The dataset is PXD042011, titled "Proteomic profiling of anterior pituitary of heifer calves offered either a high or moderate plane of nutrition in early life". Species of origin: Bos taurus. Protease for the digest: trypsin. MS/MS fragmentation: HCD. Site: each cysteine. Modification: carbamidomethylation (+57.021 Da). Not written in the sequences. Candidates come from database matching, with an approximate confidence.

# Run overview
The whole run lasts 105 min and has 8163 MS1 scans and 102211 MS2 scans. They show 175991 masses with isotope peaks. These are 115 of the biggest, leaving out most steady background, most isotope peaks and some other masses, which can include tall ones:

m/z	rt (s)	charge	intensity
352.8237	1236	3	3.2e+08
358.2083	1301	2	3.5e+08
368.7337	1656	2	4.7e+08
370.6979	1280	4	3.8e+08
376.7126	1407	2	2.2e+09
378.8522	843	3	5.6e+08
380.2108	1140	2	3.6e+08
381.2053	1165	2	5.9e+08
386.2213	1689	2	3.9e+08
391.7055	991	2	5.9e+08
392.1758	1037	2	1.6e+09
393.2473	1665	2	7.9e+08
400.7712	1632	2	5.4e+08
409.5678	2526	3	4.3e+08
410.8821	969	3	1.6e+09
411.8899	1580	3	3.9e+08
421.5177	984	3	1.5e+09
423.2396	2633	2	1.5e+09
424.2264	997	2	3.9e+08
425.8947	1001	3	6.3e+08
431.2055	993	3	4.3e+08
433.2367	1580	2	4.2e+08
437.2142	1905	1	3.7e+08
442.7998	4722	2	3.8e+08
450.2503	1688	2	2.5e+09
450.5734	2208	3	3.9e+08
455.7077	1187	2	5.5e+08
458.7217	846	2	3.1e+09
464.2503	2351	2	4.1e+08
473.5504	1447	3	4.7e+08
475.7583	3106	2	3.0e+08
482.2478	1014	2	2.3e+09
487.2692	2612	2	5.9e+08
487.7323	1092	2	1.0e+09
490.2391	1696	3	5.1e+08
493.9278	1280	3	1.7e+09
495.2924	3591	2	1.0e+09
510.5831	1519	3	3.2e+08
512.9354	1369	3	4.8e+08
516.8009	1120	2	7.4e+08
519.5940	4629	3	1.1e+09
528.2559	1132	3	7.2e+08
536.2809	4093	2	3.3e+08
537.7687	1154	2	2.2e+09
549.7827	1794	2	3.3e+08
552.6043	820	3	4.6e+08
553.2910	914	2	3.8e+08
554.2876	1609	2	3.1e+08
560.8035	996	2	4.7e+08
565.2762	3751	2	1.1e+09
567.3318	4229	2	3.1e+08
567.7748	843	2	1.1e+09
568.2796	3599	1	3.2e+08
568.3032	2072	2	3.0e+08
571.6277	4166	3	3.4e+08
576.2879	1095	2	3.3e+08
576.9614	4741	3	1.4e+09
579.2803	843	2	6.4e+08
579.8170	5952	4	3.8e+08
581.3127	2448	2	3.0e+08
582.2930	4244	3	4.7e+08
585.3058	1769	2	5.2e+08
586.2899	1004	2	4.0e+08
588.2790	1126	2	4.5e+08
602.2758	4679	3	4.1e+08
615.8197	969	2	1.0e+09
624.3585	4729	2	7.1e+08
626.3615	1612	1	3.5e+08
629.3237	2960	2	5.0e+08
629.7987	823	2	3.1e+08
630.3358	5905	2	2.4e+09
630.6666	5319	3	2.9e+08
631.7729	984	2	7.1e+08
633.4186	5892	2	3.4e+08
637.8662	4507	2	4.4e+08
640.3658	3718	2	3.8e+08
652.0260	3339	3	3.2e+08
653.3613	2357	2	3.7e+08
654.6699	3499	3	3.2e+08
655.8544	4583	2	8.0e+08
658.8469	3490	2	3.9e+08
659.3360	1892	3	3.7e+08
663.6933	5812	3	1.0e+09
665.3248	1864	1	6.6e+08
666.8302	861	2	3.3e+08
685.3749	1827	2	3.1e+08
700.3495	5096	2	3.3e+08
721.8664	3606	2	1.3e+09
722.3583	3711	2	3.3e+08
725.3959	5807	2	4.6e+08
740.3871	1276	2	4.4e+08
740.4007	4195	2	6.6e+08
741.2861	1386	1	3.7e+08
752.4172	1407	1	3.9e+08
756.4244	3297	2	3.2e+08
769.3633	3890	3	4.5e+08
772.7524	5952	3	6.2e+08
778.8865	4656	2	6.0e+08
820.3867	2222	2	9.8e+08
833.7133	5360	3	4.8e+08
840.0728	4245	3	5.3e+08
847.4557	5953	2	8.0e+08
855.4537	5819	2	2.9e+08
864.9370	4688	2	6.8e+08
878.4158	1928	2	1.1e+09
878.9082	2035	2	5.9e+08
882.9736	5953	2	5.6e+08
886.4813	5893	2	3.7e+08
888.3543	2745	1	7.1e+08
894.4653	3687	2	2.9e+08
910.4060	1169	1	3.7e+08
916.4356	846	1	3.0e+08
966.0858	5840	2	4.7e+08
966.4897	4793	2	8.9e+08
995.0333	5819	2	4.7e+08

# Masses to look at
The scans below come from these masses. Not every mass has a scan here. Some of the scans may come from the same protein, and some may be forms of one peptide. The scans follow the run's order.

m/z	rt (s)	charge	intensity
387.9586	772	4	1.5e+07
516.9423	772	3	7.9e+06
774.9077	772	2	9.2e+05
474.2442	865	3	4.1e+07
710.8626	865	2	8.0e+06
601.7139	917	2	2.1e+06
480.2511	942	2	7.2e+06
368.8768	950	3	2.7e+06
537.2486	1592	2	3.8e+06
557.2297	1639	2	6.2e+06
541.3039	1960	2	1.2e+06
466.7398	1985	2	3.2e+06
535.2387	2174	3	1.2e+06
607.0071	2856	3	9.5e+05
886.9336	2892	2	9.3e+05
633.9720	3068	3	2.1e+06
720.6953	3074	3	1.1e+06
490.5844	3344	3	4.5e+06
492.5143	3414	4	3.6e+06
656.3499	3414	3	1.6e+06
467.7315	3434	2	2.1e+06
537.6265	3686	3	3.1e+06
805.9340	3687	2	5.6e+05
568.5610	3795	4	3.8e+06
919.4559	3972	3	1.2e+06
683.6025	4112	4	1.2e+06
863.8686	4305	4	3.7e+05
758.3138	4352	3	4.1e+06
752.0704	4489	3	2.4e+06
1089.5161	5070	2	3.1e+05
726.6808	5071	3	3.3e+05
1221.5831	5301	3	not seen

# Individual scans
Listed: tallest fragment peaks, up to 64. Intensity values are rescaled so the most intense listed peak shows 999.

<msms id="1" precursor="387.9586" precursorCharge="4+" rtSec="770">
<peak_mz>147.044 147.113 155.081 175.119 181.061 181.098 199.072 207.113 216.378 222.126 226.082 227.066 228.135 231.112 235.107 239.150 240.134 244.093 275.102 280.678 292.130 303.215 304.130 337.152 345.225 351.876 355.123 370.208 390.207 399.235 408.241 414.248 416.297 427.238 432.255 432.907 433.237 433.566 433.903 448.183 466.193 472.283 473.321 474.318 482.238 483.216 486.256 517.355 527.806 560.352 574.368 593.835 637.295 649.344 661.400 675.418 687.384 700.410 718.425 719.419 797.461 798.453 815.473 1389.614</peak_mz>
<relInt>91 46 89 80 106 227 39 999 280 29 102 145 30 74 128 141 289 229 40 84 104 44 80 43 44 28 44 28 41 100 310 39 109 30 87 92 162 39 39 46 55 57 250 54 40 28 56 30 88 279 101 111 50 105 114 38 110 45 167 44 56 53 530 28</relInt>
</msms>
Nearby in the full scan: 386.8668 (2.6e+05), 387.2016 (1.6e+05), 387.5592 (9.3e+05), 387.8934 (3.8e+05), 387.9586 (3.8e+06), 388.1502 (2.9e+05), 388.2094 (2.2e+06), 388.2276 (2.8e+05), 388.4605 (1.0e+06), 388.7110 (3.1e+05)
Fragment ions:
mz,ion
147.113,y1
303.215,y2
416.297,y3
473.321,y4
560.352,y5
280.678,y5++
661.400,y6
718.425,y7
815.473,y8
408.241,y8++
593.835,y11++
235.107,b2
700.410,y7-H2O
797.461,y8-H2O
798.453,y8-NH3
399.235,y8-H2O++
527.806,y10-NH3++
649.344,y12-NH3++
207.113,a2
155.081,internal PG
244.093,internal QD
292.130,internal YQ
414.248,internal SGLR
Match: AYQDQKPGTSGLRK (very high)
Source protein: Phosphoglucomutase-1 (PGM1, Q08DP0)

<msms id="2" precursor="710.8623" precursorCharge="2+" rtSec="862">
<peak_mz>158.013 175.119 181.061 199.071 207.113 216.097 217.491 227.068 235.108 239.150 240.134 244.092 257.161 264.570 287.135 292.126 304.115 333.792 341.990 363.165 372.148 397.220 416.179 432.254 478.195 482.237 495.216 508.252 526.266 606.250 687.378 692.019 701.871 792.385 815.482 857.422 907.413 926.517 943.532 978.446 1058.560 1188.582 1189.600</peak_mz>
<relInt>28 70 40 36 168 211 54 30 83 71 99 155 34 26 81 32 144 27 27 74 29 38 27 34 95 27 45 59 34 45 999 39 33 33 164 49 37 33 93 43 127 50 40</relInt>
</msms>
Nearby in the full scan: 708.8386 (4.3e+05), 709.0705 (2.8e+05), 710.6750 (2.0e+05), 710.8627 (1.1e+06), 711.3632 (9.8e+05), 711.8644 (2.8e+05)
Against scan 1, the neutral mass is about 128.10 Da lighter. The peaks in common include that scan's b2. Moved by the same mass: that scan's y2 to 175.119 (y1 here), y5 to 432.254 (y4 here), y8 to 687.378 (y7 here).
Fragment ions:
mz,ion
175.119,y1
432.254,y4
687.378,y7
815.482,y8
943.532,y9
1058.560,y10
235.108,b2
363.165,b3
478.195,b4
606.250,b5
207.113,a2
244.092,internal QD
257.161,internal QK
292.126,internal YQ
372.148,internal QDQ
Match: AYQDQKPGTSGLR (very high)
Source protein: Phosphoglucomutase-1 (PGM1, Q08DP0)
Apparently also in the isolation window: SQAEPGNKEPLADTSSNQQK (3+), giving b2 216.097, b3 287.135, b4 416.179, y7 792.385, y8 907.413, y9 978.446, y11 1188.582

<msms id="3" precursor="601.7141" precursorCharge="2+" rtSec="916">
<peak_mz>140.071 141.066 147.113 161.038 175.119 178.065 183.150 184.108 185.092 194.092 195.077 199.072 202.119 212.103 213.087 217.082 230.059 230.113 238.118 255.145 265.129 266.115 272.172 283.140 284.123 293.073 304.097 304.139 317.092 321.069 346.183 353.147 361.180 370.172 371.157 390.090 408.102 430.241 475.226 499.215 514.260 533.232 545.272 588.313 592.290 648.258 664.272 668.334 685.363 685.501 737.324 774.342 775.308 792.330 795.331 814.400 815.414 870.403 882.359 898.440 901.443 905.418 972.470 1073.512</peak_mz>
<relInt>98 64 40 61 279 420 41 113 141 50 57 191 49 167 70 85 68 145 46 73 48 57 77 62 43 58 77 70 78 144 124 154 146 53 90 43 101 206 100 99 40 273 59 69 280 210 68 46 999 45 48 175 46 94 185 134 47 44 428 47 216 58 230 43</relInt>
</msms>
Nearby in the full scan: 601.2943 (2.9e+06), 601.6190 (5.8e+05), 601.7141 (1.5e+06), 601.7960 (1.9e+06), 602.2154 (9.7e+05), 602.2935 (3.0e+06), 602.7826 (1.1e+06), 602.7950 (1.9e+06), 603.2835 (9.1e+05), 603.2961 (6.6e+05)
Fragment ions:
mz,ion
175.119,y1
361.180,y3
533.232,y5
648.258,y6
795.331,y7
882.359,y8
321.069,b2
408.102,b3
390.090,b3-H2O
293.073,a2
Match: CCSFDGDADR (very high)
Source protein: Phosphoacetylglucosamine mutase (PGM3, A0A3Q1LUV2)

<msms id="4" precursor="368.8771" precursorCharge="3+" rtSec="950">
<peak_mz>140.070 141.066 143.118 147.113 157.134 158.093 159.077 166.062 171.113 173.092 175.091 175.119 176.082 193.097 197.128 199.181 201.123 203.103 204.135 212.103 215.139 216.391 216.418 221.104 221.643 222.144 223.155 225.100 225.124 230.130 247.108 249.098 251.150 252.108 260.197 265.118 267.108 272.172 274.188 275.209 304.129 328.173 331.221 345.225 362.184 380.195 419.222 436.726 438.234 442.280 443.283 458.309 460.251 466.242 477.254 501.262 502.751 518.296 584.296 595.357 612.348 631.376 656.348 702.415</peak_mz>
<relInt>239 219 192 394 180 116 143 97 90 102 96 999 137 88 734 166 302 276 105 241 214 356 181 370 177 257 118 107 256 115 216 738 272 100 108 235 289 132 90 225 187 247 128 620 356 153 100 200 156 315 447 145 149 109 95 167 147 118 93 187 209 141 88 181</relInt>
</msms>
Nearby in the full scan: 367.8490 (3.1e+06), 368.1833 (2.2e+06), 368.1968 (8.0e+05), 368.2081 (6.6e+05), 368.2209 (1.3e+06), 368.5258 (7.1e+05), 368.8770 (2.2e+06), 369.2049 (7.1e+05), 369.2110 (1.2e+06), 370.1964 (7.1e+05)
Fragment ions:
mz,ion
147.113,y1
260.197,y2
612.348,y5
267.108,b2
380.195,b3
249.098,b2-H2O
362.184,b3-H2O
Match: EHLLTNHLK (very high)
Source protein: RNA-binding protein RO60 (RO60, F1MIZ7)

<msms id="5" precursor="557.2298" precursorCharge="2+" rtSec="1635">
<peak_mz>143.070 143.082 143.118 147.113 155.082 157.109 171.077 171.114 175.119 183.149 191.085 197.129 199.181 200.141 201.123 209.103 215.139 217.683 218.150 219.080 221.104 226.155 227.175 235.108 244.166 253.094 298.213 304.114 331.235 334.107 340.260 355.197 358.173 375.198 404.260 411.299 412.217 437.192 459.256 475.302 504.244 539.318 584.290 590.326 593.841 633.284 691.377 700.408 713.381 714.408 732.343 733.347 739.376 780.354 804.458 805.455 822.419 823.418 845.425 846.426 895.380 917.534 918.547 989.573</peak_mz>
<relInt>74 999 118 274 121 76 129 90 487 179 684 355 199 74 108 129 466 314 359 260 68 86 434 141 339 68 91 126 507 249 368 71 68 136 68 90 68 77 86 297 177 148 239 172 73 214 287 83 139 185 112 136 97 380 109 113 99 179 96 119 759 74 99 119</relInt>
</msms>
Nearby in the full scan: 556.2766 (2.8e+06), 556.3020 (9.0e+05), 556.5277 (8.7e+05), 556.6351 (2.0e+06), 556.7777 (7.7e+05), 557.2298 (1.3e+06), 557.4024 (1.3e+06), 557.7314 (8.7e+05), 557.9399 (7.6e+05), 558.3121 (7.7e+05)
Fragment ions:
mz,ion
175.119,y1
375.198,y3
504.244,y4
633.284,y5
780.354,y6
895.380,y7
219.080,b2
334.107,b3
157.109,y1-H2O
358.173,y3-NH3
191.085,a2
Match: SMDFEEAER (very high)
Source protein: Thioredoxin-like protein 1 (TXNL1, A0AAA9SQ31)

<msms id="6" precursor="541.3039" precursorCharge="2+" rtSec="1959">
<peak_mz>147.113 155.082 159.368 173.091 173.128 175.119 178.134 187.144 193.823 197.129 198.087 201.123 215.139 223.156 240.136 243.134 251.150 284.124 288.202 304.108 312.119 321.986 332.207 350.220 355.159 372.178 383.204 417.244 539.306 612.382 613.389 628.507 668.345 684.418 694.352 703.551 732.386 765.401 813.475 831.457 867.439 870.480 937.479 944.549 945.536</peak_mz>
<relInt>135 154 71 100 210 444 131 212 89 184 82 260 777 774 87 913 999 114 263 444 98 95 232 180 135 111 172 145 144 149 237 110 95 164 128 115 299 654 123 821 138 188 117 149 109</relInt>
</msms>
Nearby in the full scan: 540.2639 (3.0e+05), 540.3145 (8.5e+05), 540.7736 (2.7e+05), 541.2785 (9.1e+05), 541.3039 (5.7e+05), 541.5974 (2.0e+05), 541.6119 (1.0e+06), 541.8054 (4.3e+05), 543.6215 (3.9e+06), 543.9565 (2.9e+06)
Fragment ions:
mz,ion
175.119,y1
288.202,y2
417.244,y3
732.386,y6
831.457,y7
944.549,y8
251.150,b2
350.220,b3
332.207,b3-H2O
223.156,a2
Match: HLVTVDELR (very high)
Source protein: Haloacid dehalogenase-like hydrolase domain-containing 5 (HDHD5, F1N6K5)

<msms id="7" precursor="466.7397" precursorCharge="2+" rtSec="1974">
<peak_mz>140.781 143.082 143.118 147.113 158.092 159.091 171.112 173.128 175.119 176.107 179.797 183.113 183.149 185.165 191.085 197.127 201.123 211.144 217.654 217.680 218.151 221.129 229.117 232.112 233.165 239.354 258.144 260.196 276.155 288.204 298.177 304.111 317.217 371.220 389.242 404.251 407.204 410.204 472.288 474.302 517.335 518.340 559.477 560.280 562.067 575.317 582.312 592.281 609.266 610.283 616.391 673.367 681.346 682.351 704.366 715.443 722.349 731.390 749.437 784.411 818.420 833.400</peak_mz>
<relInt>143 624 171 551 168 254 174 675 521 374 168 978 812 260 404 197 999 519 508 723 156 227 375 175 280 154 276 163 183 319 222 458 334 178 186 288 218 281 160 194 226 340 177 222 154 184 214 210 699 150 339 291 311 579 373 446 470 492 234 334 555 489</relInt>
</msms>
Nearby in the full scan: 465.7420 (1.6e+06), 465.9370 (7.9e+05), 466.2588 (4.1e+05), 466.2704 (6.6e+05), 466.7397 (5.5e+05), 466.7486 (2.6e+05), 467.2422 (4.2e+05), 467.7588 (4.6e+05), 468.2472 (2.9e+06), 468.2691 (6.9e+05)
Fragment ions:
mz,ion
147.113,y1
276.155,y2
389.242,y3
575.317,y4
704.366,y5
833.400,y6
229.117,b2
258.144,y2-H2O
201.123,a2
159.091,imm W
Match: VEEWLEK (very high)
Source protein: Methionine--tRNA ligase, cytoplasmic (MARS1, Q2T9L8)

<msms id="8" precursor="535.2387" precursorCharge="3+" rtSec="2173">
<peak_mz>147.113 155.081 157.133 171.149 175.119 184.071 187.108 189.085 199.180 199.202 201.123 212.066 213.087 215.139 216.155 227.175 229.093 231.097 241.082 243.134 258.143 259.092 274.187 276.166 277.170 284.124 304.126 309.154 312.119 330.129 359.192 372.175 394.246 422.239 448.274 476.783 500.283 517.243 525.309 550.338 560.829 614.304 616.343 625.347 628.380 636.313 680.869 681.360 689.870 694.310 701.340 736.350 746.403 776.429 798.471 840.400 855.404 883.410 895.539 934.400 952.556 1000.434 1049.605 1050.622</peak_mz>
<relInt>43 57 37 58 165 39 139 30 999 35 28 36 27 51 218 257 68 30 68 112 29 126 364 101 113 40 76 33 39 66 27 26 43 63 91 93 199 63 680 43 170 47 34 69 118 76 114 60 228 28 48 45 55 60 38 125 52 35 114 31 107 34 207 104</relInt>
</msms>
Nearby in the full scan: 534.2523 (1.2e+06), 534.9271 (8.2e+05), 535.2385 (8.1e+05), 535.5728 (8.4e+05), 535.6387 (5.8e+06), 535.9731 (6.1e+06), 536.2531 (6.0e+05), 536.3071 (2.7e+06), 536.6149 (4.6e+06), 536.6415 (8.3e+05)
Fragment ions:
mz,ion
147.113,y1
614.304,y5
372.175,y6++
840.400,y7
1000.434,y8
229.093,b2
212.066,b2-NH3
Match: NNIDFCPECGHLK (high)
Source protein: Large ribosomal subunit protein bL32m (MRPL32, Q2TBI6)
Apparently also in the isolation window: IIEEAPGPGIKPEVR (3+), giving y1 175.119, b2 227.175, y2 274.187, y4 500.283, y5 628.380, y8 895.539, y9 952.556, y10 1049.605

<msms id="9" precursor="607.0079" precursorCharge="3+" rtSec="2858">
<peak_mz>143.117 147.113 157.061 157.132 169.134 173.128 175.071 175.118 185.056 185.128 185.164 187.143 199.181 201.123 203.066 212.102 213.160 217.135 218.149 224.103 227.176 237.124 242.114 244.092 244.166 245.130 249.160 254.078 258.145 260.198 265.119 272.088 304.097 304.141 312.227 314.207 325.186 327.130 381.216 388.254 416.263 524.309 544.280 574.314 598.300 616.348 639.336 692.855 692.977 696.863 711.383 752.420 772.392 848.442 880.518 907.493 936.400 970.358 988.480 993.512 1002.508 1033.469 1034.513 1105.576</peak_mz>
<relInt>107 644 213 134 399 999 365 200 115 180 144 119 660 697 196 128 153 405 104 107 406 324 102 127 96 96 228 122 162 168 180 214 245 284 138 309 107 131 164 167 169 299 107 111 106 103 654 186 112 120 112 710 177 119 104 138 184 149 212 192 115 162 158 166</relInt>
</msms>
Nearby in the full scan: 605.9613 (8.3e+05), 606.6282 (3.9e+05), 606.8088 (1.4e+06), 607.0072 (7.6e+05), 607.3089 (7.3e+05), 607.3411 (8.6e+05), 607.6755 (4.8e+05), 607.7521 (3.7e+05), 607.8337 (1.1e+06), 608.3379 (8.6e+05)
Fragment ions:
mz,ion
147.113,y1
218.149,y2
388.254,y4
574.314,y6
711.383,y7
848.442,y8
1105.576,y11
696.863,y14++
201.123,b2
314.207,b3
544.280,y11-H2O++
173.128,a2
244.092,internal AN(deam)G
258.145,internal VAS
Match: SILISTVASVHHAN(deam)GLAK (high)
Source protein: Cullin-4B (CUL4B, A0AAA9T9F6)

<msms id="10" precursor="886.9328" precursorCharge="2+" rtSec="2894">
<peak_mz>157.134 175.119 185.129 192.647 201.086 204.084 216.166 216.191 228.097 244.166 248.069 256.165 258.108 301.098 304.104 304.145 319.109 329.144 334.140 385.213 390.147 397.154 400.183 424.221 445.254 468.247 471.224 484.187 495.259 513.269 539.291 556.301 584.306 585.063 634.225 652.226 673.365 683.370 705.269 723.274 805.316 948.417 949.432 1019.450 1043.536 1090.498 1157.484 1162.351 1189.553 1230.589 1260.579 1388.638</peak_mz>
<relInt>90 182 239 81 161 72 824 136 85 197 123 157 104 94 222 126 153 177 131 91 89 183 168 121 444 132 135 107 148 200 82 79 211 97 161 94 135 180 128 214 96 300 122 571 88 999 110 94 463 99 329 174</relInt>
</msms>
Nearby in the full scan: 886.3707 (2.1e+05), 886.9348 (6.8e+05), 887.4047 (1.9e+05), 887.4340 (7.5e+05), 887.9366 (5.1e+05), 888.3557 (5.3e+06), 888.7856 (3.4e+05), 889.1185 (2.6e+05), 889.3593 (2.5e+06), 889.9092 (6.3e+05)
Fragment ions:
mz,ion
175.119,y1
445.254,y5
673.365,y7
948.417,y9
1019.450,y10
1090.498,y11
1189.553,y12
1260.579,y13
1388.638,y15
185.129,b2
256.165,b3
385.213,b4
513.269,b6
584.306,b7
683.370,b8
424.221,b5-H2O
495.259,b6-H2O
157.134,a2
201.086,internal AE
258.108,internal AEG
329.144,internal AAEG
Match: LAAEGAAVAACDLDGAAAR (very high)
Source protein: (3R)-3-hydroxyacyl-CoA dehydrogenase (HSD17B8, A0AAF6DLJ3)

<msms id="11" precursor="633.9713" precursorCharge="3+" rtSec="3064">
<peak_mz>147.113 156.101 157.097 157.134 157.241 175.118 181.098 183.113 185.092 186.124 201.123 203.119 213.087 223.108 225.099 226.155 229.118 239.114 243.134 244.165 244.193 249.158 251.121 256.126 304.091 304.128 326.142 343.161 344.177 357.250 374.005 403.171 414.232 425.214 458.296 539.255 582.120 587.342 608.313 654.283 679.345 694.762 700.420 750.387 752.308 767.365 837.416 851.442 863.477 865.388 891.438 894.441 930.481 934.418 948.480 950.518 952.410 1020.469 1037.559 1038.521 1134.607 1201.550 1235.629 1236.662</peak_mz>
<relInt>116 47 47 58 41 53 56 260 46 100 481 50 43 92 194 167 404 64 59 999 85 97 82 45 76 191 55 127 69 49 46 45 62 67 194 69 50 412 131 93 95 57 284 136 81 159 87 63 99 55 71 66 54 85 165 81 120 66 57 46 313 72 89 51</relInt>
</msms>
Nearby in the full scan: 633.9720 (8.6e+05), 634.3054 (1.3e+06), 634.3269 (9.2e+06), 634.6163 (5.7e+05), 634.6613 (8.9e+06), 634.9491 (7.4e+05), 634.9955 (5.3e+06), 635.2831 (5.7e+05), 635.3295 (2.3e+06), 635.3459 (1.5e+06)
Fragment ions:
mz,ion
175.118,y1
608.313,y5
679.345,y6
750.387,y7
851.442,y8
948.480,y9
403.171,b3
752.308,b6
865.388,b7
952.410,b8
203.119,y3-H2O++
930.481,y9-H2O
934.418,b8-H2O
Match: MRN(deam)GYELSPTAAANFTR (high)
Source protein: Proteasome subunit beta type-2 (PSMB2, Q5E9K0)

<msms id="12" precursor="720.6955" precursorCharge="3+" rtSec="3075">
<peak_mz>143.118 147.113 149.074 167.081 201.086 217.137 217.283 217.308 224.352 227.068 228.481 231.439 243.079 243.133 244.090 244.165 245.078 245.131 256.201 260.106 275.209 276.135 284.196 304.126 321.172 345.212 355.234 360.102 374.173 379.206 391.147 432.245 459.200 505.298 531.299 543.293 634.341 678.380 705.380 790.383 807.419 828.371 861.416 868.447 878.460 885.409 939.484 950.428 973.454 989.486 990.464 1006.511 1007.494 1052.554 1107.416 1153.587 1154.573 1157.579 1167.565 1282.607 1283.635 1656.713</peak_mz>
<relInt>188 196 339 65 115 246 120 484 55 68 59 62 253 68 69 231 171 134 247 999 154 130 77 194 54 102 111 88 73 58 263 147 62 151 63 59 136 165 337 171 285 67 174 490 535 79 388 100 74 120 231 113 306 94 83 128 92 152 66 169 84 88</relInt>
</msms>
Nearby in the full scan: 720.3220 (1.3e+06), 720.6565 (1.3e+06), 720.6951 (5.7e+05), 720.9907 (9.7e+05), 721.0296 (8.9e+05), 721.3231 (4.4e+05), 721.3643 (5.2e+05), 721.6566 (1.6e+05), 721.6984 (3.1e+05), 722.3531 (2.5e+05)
Fragment ions:
mz,ion
147.113,y1
244.165,y2
345.212,y3
432.245,y4
678.380,y6
1006.511,y9
1153.587,y10
807.419,b7
878.460,b8
1007.494,b9
1154.573,b10
1282.607,b11
790.383,b7-NH3
861.416,b8-NH3
989.486,b9-H2O
990.464,b9-NH3
Match: QPRPQEAAEFQAEFVSTPK (very high)
Source protein: Glyoxylate reductase/hydroxypyruvate reductase (GRHPR, F1MB84)
Apparently also in the isolation window: MQMLEDEDDLAYAETEKK (3+), giving b2 260.106, y2 275.209, b3 391.147, y4 505.298, y5 634.341, y6 705.380, y9 1052.554

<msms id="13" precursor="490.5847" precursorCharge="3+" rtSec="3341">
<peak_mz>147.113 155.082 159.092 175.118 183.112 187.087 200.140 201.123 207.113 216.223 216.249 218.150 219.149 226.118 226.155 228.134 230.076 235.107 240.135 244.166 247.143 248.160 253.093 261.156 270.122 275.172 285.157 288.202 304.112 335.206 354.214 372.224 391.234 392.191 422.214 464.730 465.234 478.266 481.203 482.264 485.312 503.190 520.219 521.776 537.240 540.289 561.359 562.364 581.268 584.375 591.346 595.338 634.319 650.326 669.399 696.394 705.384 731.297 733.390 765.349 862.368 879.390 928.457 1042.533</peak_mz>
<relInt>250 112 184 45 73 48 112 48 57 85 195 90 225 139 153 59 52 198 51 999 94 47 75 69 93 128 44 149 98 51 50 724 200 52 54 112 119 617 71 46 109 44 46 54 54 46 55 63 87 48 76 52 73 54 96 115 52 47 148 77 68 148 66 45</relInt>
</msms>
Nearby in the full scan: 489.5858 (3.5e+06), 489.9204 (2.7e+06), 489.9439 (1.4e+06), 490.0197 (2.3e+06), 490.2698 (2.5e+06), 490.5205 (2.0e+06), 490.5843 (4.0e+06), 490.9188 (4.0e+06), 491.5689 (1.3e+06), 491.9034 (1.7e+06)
Fragment ions:
mz,ion
147.113,y1
244.166,y2
391.234,y3
478.266,y4
591.346,y5
705.384,y6
285.157,b3
422.214,b4
537.240,b5
650.326,b6
765.349,b7
879.390,b8
226.155,y2-H2O
520.219,b5-NH3
862.368,b8-NH3
481.203,internal HDLD
Match: NGIHDLDNISFPK (very high)
Source protein: Proteasome subunit beta type-2 (PSMB2, Q5E9K0)

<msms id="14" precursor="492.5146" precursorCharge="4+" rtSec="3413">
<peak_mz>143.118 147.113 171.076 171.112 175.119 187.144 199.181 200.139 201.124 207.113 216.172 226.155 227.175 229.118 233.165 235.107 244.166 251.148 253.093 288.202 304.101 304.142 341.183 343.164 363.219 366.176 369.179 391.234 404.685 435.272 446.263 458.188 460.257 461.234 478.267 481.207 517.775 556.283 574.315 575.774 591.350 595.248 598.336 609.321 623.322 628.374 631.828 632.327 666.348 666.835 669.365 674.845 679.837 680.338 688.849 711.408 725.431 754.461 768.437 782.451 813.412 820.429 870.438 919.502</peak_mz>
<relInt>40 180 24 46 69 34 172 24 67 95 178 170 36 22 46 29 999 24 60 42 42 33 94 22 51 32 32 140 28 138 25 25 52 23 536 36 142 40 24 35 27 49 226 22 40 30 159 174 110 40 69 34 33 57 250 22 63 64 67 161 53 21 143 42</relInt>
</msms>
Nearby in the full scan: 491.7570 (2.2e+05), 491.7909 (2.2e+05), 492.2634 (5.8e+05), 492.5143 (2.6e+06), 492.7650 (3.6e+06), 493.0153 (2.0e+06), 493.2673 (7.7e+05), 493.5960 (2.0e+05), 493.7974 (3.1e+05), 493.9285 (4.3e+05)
Against scan 13, the neutral mass is about 497.30 Da heavier. The peaks in common include that scan's y1, y2, y3, y4 and y5. Shifted by that mass: scan 13's b3 to 782.451 (b7 here).
Fragment ions:
mz,ion
147.113,y1
244.166,y2
391.234,y3
478.267,y4
591.350,y5
227.175,b2
669.365,b6
782.451,b7
460.257,b8++
517.775,b9++
574.315,b10++
631.828,b11++
688.849,b12++
226.155,y2-H2O
680.338,b12-NH3++
199.181,a2
754.461,a7
143.118,internal GI-CO
171.112,internal GI
201.124,internal IS
207.113,internal SF-CO
229.118,internal ID
235.107,internal SF
251.148,internal IH
253.093,internal HD
343.164,internal LDN
366.176,internal IHD
458.188,internal DLDN
481.207,internal HDLD
632.327,b11++ M+1
Match: IIDRNGIHDLDNISFPK (very high)
Source protein: Proteasome subunit beta type-2 (PSMB2, Q5E9K0)

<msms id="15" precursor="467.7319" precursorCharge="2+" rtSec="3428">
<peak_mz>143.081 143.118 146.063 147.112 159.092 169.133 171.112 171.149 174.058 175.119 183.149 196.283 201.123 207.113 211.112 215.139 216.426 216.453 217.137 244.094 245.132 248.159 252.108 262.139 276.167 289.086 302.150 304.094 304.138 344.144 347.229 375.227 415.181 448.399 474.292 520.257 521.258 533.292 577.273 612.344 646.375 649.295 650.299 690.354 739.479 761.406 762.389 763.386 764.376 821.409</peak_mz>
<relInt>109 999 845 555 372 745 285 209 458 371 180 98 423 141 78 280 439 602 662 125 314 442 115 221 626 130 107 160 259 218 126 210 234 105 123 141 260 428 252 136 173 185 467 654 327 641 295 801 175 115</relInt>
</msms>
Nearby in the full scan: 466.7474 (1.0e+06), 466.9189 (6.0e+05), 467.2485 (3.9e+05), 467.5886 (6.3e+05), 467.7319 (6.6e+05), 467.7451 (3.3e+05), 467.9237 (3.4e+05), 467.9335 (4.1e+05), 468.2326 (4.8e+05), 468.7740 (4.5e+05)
Fragment ions:
mz,ion
147.112,y1
248.159,y2
347.229,y3
533.292,y5
646.375,y6
761.406,y7
174.058,b1
289.086,b2
201.123,y4-NH3++
146.063,a1
344.144,internal DLD
415.181,internal DLDA
Match: (ac)-MDLDAVTK (very high)
Source protein: Phosphoacetylglucosamine mutase (PGM3, A0A3Q1LUV2)

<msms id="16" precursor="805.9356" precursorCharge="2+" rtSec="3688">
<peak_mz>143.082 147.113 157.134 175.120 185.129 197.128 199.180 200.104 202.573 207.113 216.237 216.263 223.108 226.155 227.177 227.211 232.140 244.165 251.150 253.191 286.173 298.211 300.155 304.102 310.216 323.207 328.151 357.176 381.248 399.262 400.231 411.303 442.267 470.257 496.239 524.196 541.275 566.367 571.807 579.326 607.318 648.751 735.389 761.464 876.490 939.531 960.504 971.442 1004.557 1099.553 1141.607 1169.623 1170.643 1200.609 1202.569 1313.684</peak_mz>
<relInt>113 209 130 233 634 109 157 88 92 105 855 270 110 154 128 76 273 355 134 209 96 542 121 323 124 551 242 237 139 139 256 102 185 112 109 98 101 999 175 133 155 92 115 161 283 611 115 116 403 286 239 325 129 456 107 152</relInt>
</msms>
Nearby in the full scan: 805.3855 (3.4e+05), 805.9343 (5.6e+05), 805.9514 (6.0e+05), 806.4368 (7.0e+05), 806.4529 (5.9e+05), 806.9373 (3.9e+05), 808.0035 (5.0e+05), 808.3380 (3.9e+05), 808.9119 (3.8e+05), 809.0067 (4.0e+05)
Fragment ions:
mz,ion
175.120,y1
232.140,y2
761.464,y7
876.490,y8
1004.557,y9
1141.607,y10
143.082,b2
357.176,b4
470.257,b5
607.318,b6
735.389,b7
442.267,a5
579.326,a6
Match: AAVDLHQDAFVVIGR (very high)
Source protein: Phosphoacetylglucosamine mutase (PGM3, A0A3Q1LUV2)

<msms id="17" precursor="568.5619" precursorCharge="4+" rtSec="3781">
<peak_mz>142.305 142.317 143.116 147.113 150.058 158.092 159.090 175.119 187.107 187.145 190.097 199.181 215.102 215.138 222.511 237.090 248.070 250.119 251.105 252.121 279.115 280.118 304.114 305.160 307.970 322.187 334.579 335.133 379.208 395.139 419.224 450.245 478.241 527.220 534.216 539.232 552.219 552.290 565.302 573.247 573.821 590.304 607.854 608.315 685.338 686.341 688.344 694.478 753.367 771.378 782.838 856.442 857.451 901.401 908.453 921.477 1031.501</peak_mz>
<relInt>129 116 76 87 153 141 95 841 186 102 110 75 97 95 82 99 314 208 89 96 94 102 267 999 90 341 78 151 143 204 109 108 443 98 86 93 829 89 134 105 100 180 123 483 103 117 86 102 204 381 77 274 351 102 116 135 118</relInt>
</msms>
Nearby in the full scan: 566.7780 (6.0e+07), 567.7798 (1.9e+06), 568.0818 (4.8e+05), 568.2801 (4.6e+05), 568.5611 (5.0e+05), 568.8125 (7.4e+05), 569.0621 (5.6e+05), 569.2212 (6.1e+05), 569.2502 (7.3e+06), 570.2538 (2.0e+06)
Fragment ions:
mz,ion
175.119,y1
322.187,y2
379.208,y3
450.245,y4
608.315,y6
771.378,y7
573.821,b11++
158.092,y1-NH3
305.160,y2-NH3
590.304,y6-H2O
753.367,y7-H2O
Match: QSVLHAKPDGLILQYGTAGFR (high)
Source protein: Phosphoacetylglucosamine mutase (PGM3, A0A3Q1LUV2)

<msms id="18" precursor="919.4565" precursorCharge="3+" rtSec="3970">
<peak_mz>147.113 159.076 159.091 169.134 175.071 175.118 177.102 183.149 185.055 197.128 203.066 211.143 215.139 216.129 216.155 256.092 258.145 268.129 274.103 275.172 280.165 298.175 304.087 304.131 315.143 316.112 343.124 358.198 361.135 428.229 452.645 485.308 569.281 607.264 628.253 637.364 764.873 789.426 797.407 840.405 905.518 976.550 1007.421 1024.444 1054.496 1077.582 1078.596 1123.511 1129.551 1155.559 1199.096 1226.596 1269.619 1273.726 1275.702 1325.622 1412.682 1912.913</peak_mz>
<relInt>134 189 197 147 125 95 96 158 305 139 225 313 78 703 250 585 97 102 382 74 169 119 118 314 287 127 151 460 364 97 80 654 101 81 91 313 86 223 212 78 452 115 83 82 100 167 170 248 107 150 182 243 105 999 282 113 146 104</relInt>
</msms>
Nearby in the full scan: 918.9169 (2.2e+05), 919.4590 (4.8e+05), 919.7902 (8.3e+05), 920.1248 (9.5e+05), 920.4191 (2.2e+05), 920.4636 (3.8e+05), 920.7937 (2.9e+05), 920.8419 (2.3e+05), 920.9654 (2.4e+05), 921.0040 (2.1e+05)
Fragment ions:
mz,ion
147.113,y1
275.172,y2
485.308,y4
905.518,y8
976.550,y9
1273.726,y12
637.364,y12++
203.066,b2
274.103,b3
361.135,b4
258.145,y2-NH3
185.055,b2-H2O
256.092,b3-H2O
343.124,b4-H2O
628.253,b7-H2O
175.071,a2
159.076,internal SA
169.134,internal VP-CO
183.149,internal PI-CO
197.128,internal VP
211.143,internal PI
280.165,internal PVT-H2O
298.175,internal PVT
Match: DSASPSTSSFSCLGVPVTAPSHVPIQK (high)
Source protein: Cullin-4B (CUL4B, A0AAA9T9F6)

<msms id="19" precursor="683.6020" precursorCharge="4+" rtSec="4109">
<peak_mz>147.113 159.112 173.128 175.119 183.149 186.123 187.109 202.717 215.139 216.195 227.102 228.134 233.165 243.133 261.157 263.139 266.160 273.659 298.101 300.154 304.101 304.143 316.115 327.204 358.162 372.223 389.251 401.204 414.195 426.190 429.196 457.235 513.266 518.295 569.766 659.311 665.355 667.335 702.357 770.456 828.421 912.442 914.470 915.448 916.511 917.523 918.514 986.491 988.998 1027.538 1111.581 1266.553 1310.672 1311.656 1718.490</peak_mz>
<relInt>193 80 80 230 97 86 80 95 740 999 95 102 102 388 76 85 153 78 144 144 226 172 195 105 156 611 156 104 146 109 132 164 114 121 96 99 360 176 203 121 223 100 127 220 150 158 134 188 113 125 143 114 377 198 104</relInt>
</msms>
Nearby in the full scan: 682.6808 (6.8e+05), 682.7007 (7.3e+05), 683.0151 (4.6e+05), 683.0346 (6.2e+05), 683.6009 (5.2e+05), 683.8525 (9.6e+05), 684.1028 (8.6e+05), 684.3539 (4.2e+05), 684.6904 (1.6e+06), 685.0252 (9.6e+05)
Fragment ions:
mz,ion
175.119,y1
389.251,y3
518.295,y4
665.355,y5
828.421,y6
915.448,y7
986.491,y8
1310.672,y11
988.998,y16++
243.133,b2
358.162,b3
429.196,b4
372.223,y3-NH3
186.123,y3-H2O++
702.357,b12-H2O++
215.139,a2
401.204,a4
228.134,internal IN
266.160,internal HK
298.101,internal EDA-H2O
300.154,internal DAI
316.115,internal EDA
327.204,internal INV
414.195,internal DAIN
426.190,internal CHK
Match: IEDAINVLQCHKPVQASYFETLR (very high)
Source protein: Diphosphoinositol polyphosphate phosphohydrolase 1 (NUDT3, A2VE79)

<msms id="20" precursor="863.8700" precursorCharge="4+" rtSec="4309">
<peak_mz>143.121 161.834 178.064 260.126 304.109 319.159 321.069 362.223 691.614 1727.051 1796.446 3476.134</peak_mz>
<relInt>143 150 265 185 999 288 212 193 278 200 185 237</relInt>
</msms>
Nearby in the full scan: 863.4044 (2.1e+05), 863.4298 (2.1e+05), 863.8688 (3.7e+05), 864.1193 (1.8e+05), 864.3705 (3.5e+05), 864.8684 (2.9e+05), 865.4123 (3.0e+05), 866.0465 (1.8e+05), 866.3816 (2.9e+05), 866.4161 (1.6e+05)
Fragment ions:
mz,ion
319.159,y3
321.069,b2
Match: CCSFDGDADRIVYYYHDADGQFHLIDGDK (low)
Source protein: Phosphoacetylglucosamine mutase (PGM3, A0A3Q1LUV2), if the peptide is right

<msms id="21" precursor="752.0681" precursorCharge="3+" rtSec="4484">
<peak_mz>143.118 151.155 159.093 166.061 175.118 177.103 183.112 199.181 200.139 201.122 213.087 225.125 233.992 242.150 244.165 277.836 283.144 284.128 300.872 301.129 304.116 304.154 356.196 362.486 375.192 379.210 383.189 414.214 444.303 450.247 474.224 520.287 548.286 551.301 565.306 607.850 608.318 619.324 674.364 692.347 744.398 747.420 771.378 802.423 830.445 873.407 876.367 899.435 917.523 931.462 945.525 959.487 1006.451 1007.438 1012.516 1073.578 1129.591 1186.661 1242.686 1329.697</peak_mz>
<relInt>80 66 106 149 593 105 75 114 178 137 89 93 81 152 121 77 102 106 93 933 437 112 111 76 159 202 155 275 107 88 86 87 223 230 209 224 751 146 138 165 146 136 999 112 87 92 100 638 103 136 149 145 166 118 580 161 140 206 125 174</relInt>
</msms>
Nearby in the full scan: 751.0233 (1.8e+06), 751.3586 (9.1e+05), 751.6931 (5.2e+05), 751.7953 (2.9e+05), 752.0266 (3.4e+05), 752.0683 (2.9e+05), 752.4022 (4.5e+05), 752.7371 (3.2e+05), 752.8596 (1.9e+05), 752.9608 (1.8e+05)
Against scan 17, this peptide measures about 17.04 Da lighter. The peaks in common include that scan's y1, y3, y4, y6 and y7. Moved by the same mass, divided by the ion's charge: scan 17's b11++ to 565.306.
Fragment ions:
mz,ion
175.118,y1
379.210,y3
450.247,y4
551.301,y5
608.318,y6
771.378,y7
899.435,y8
1012.516,y9
548.286,b5
619.324,b6
747.420,b7
959.487,b9
1129.591,b11
565.306,b11++
1242.686,b12
520.287,a5
200.139,internal AK
213.087,internal PD
242.150,internal LQ
Match: (pyro)-QSVLHAKPDGLILQYGTAGFR (very high)
Source protein: Phosphoacetylglucosamine mutase (PGM3, A0A3Q1LUV2)

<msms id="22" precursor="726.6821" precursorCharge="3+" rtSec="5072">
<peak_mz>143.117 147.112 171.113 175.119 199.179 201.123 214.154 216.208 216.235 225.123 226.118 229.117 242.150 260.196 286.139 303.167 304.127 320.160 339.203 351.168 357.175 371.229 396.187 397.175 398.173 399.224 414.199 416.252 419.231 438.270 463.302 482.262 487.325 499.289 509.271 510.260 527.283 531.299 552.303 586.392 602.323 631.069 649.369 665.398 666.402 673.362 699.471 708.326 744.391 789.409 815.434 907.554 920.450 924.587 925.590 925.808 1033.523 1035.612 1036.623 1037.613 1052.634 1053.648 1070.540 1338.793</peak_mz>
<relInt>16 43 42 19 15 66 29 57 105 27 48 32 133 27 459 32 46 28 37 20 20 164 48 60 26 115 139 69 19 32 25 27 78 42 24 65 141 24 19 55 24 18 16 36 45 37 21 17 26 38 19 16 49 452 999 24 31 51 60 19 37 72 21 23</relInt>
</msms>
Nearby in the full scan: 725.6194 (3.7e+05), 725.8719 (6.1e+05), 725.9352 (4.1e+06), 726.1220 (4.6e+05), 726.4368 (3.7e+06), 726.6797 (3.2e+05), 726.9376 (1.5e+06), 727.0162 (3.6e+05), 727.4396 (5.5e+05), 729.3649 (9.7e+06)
Fragment ions:
mz,ion
175.119,y1
531.299,y4
602.323,y5
673.362,y6
744.391,y7
815.434,y8
1070.540,y11
399.224,y8-H2O++
920.450,y19-H2O++
Match: (ac)-MFPTGFSSPNPSAAAAAQEVR (high)
Source protein: a variant or close relative of Cullin-4B (CUL4B, A0AAA9T9F6)
Apparently also in the isolation window: IGDLQPQIVNLLK (2+), giving y1 147.112, b2 171.113, y2 260.196, b3 286.139, y4 487.325, b5 527.283, y5 586.392, y6 699.471, y8 924.587

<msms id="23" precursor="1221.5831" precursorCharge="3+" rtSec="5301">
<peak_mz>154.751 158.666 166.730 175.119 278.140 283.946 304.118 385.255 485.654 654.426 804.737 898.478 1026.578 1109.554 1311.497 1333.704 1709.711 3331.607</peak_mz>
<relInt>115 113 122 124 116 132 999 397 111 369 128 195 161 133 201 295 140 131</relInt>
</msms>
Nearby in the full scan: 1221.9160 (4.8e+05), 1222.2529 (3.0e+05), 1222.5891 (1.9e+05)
Fragment ions:
mz,ion
175.119,y1
385.255,y3
654.426,y6
898.478,y8
1026.578,y9
1311.497,b11
Match: SMDFEEAERSEPTQALELTEDDIKEDGIVPLR (low)
Source protein: Thioredoxin-like protein 1 (TXNL1, A0AAA9SQ31), if the peptide is right

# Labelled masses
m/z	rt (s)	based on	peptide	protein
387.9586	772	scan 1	AYQDQKPGTSGLRK	PGM1
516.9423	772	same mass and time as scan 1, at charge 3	AYQDQKPGTSGLRK	PGM1
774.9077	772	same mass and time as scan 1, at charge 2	AYQDQKPGTSGLRK	PGM1
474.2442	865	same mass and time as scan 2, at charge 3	AYQDQKPGTSGLR	PGM1
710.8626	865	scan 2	AYQDQKPGTSGLR	PGM1
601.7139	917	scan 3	CCSFDGDADR	PGM3
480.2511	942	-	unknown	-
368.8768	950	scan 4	EHLLTNHLK	RO60
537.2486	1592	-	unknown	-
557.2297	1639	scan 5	SMDFEEAER	TXNL1
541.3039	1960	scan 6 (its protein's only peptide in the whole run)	HLVTVDELR	HDHD5 (rests on one peptide)
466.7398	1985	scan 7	VEEWLEK	MARS1
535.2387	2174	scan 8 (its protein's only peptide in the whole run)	NNIDFCPECGHLK	MRPL32 (rests on one peptide)
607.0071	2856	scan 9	SILISTVASVHHAN(deam)GLAK	CUL4B
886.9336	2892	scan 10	LAAEGAAVAACDLDGAAAR	HSD17B8
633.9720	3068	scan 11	MRN(deam)GYELSPTAAANFTR	PSMB2
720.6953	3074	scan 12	QPRPQEAAEFQAEFVSTPK	GRHPR
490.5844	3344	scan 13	NGIHDLDNISFPK	PSMB2
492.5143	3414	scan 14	IIDRNGIHDLDNISFPK	PSMB2
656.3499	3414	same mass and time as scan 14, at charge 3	IIDRNGIHDLDNISFPK	PSMB2
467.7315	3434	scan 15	(ac)-MDLDAVTK	PGM3
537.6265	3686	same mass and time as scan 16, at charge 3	AAVDLHQDAFVVIGR	PGM3
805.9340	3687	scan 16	AAVDLHQDAFVVIGR	PGM3
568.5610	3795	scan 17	QSVLHAKPDGLILQYGTAGFR	PGM3
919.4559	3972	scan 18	DSASPSTSSFSCLGVPVTAPSHVPIQK	CUL4B
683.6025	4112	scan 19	IEDAINVLQCHKPVQASYFETLR	NUDT3
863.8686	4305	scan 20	CCSFDGDADRIVYYYHDADGQFHLIDGDK (uncertain)	PGM3, if the peptide is right
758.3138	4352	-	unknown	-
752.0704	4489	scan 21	(pyro)-QSVLHAKPDGLILQYGTAGFR	PGM3
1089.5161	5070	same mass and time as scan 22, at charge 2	(ac)-MFPTGFSSPNPSAAAAAQEVR	a variant or close relative of CUL4B
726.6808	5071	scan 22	(ac)-MFPTGFSSPNPSAAAAAQEVR	a variant or close relative of CUL4B
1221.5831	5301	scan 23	SMDFEEAERSEPTQALELTEDDIKEDGIVPLR (uncertain)	TXNL1, if the peptide is right

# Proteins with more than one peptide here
- Scans 1 and 2: 2 peptides of Phosphoglucomutase-1 (PGM1, Q08DP0). These scans cover residues 11-24 of its 562 residues.
- Scans 3, 15, 16, 17 and 21: 4 peptides of Phosphoacetylglucosamine mutase (PGM3, A0A3Q1LUV2). These scans cover residues 182-210, 294-308 and 453-462 of its 723 residues. Scan 20 may belong here too.
- Scans 9, 18 and 22: 3 peptides of Cullin-4B (CUL4B, A0AAA9T9F6) or of its close relatives.
- Scans 11, 13 and 14: 3 peptides of Proteasome subunit beta type-2 (PSMB2, Q5E9K0). These scans cover residues 69-85 and 182-198 of its 201 residues.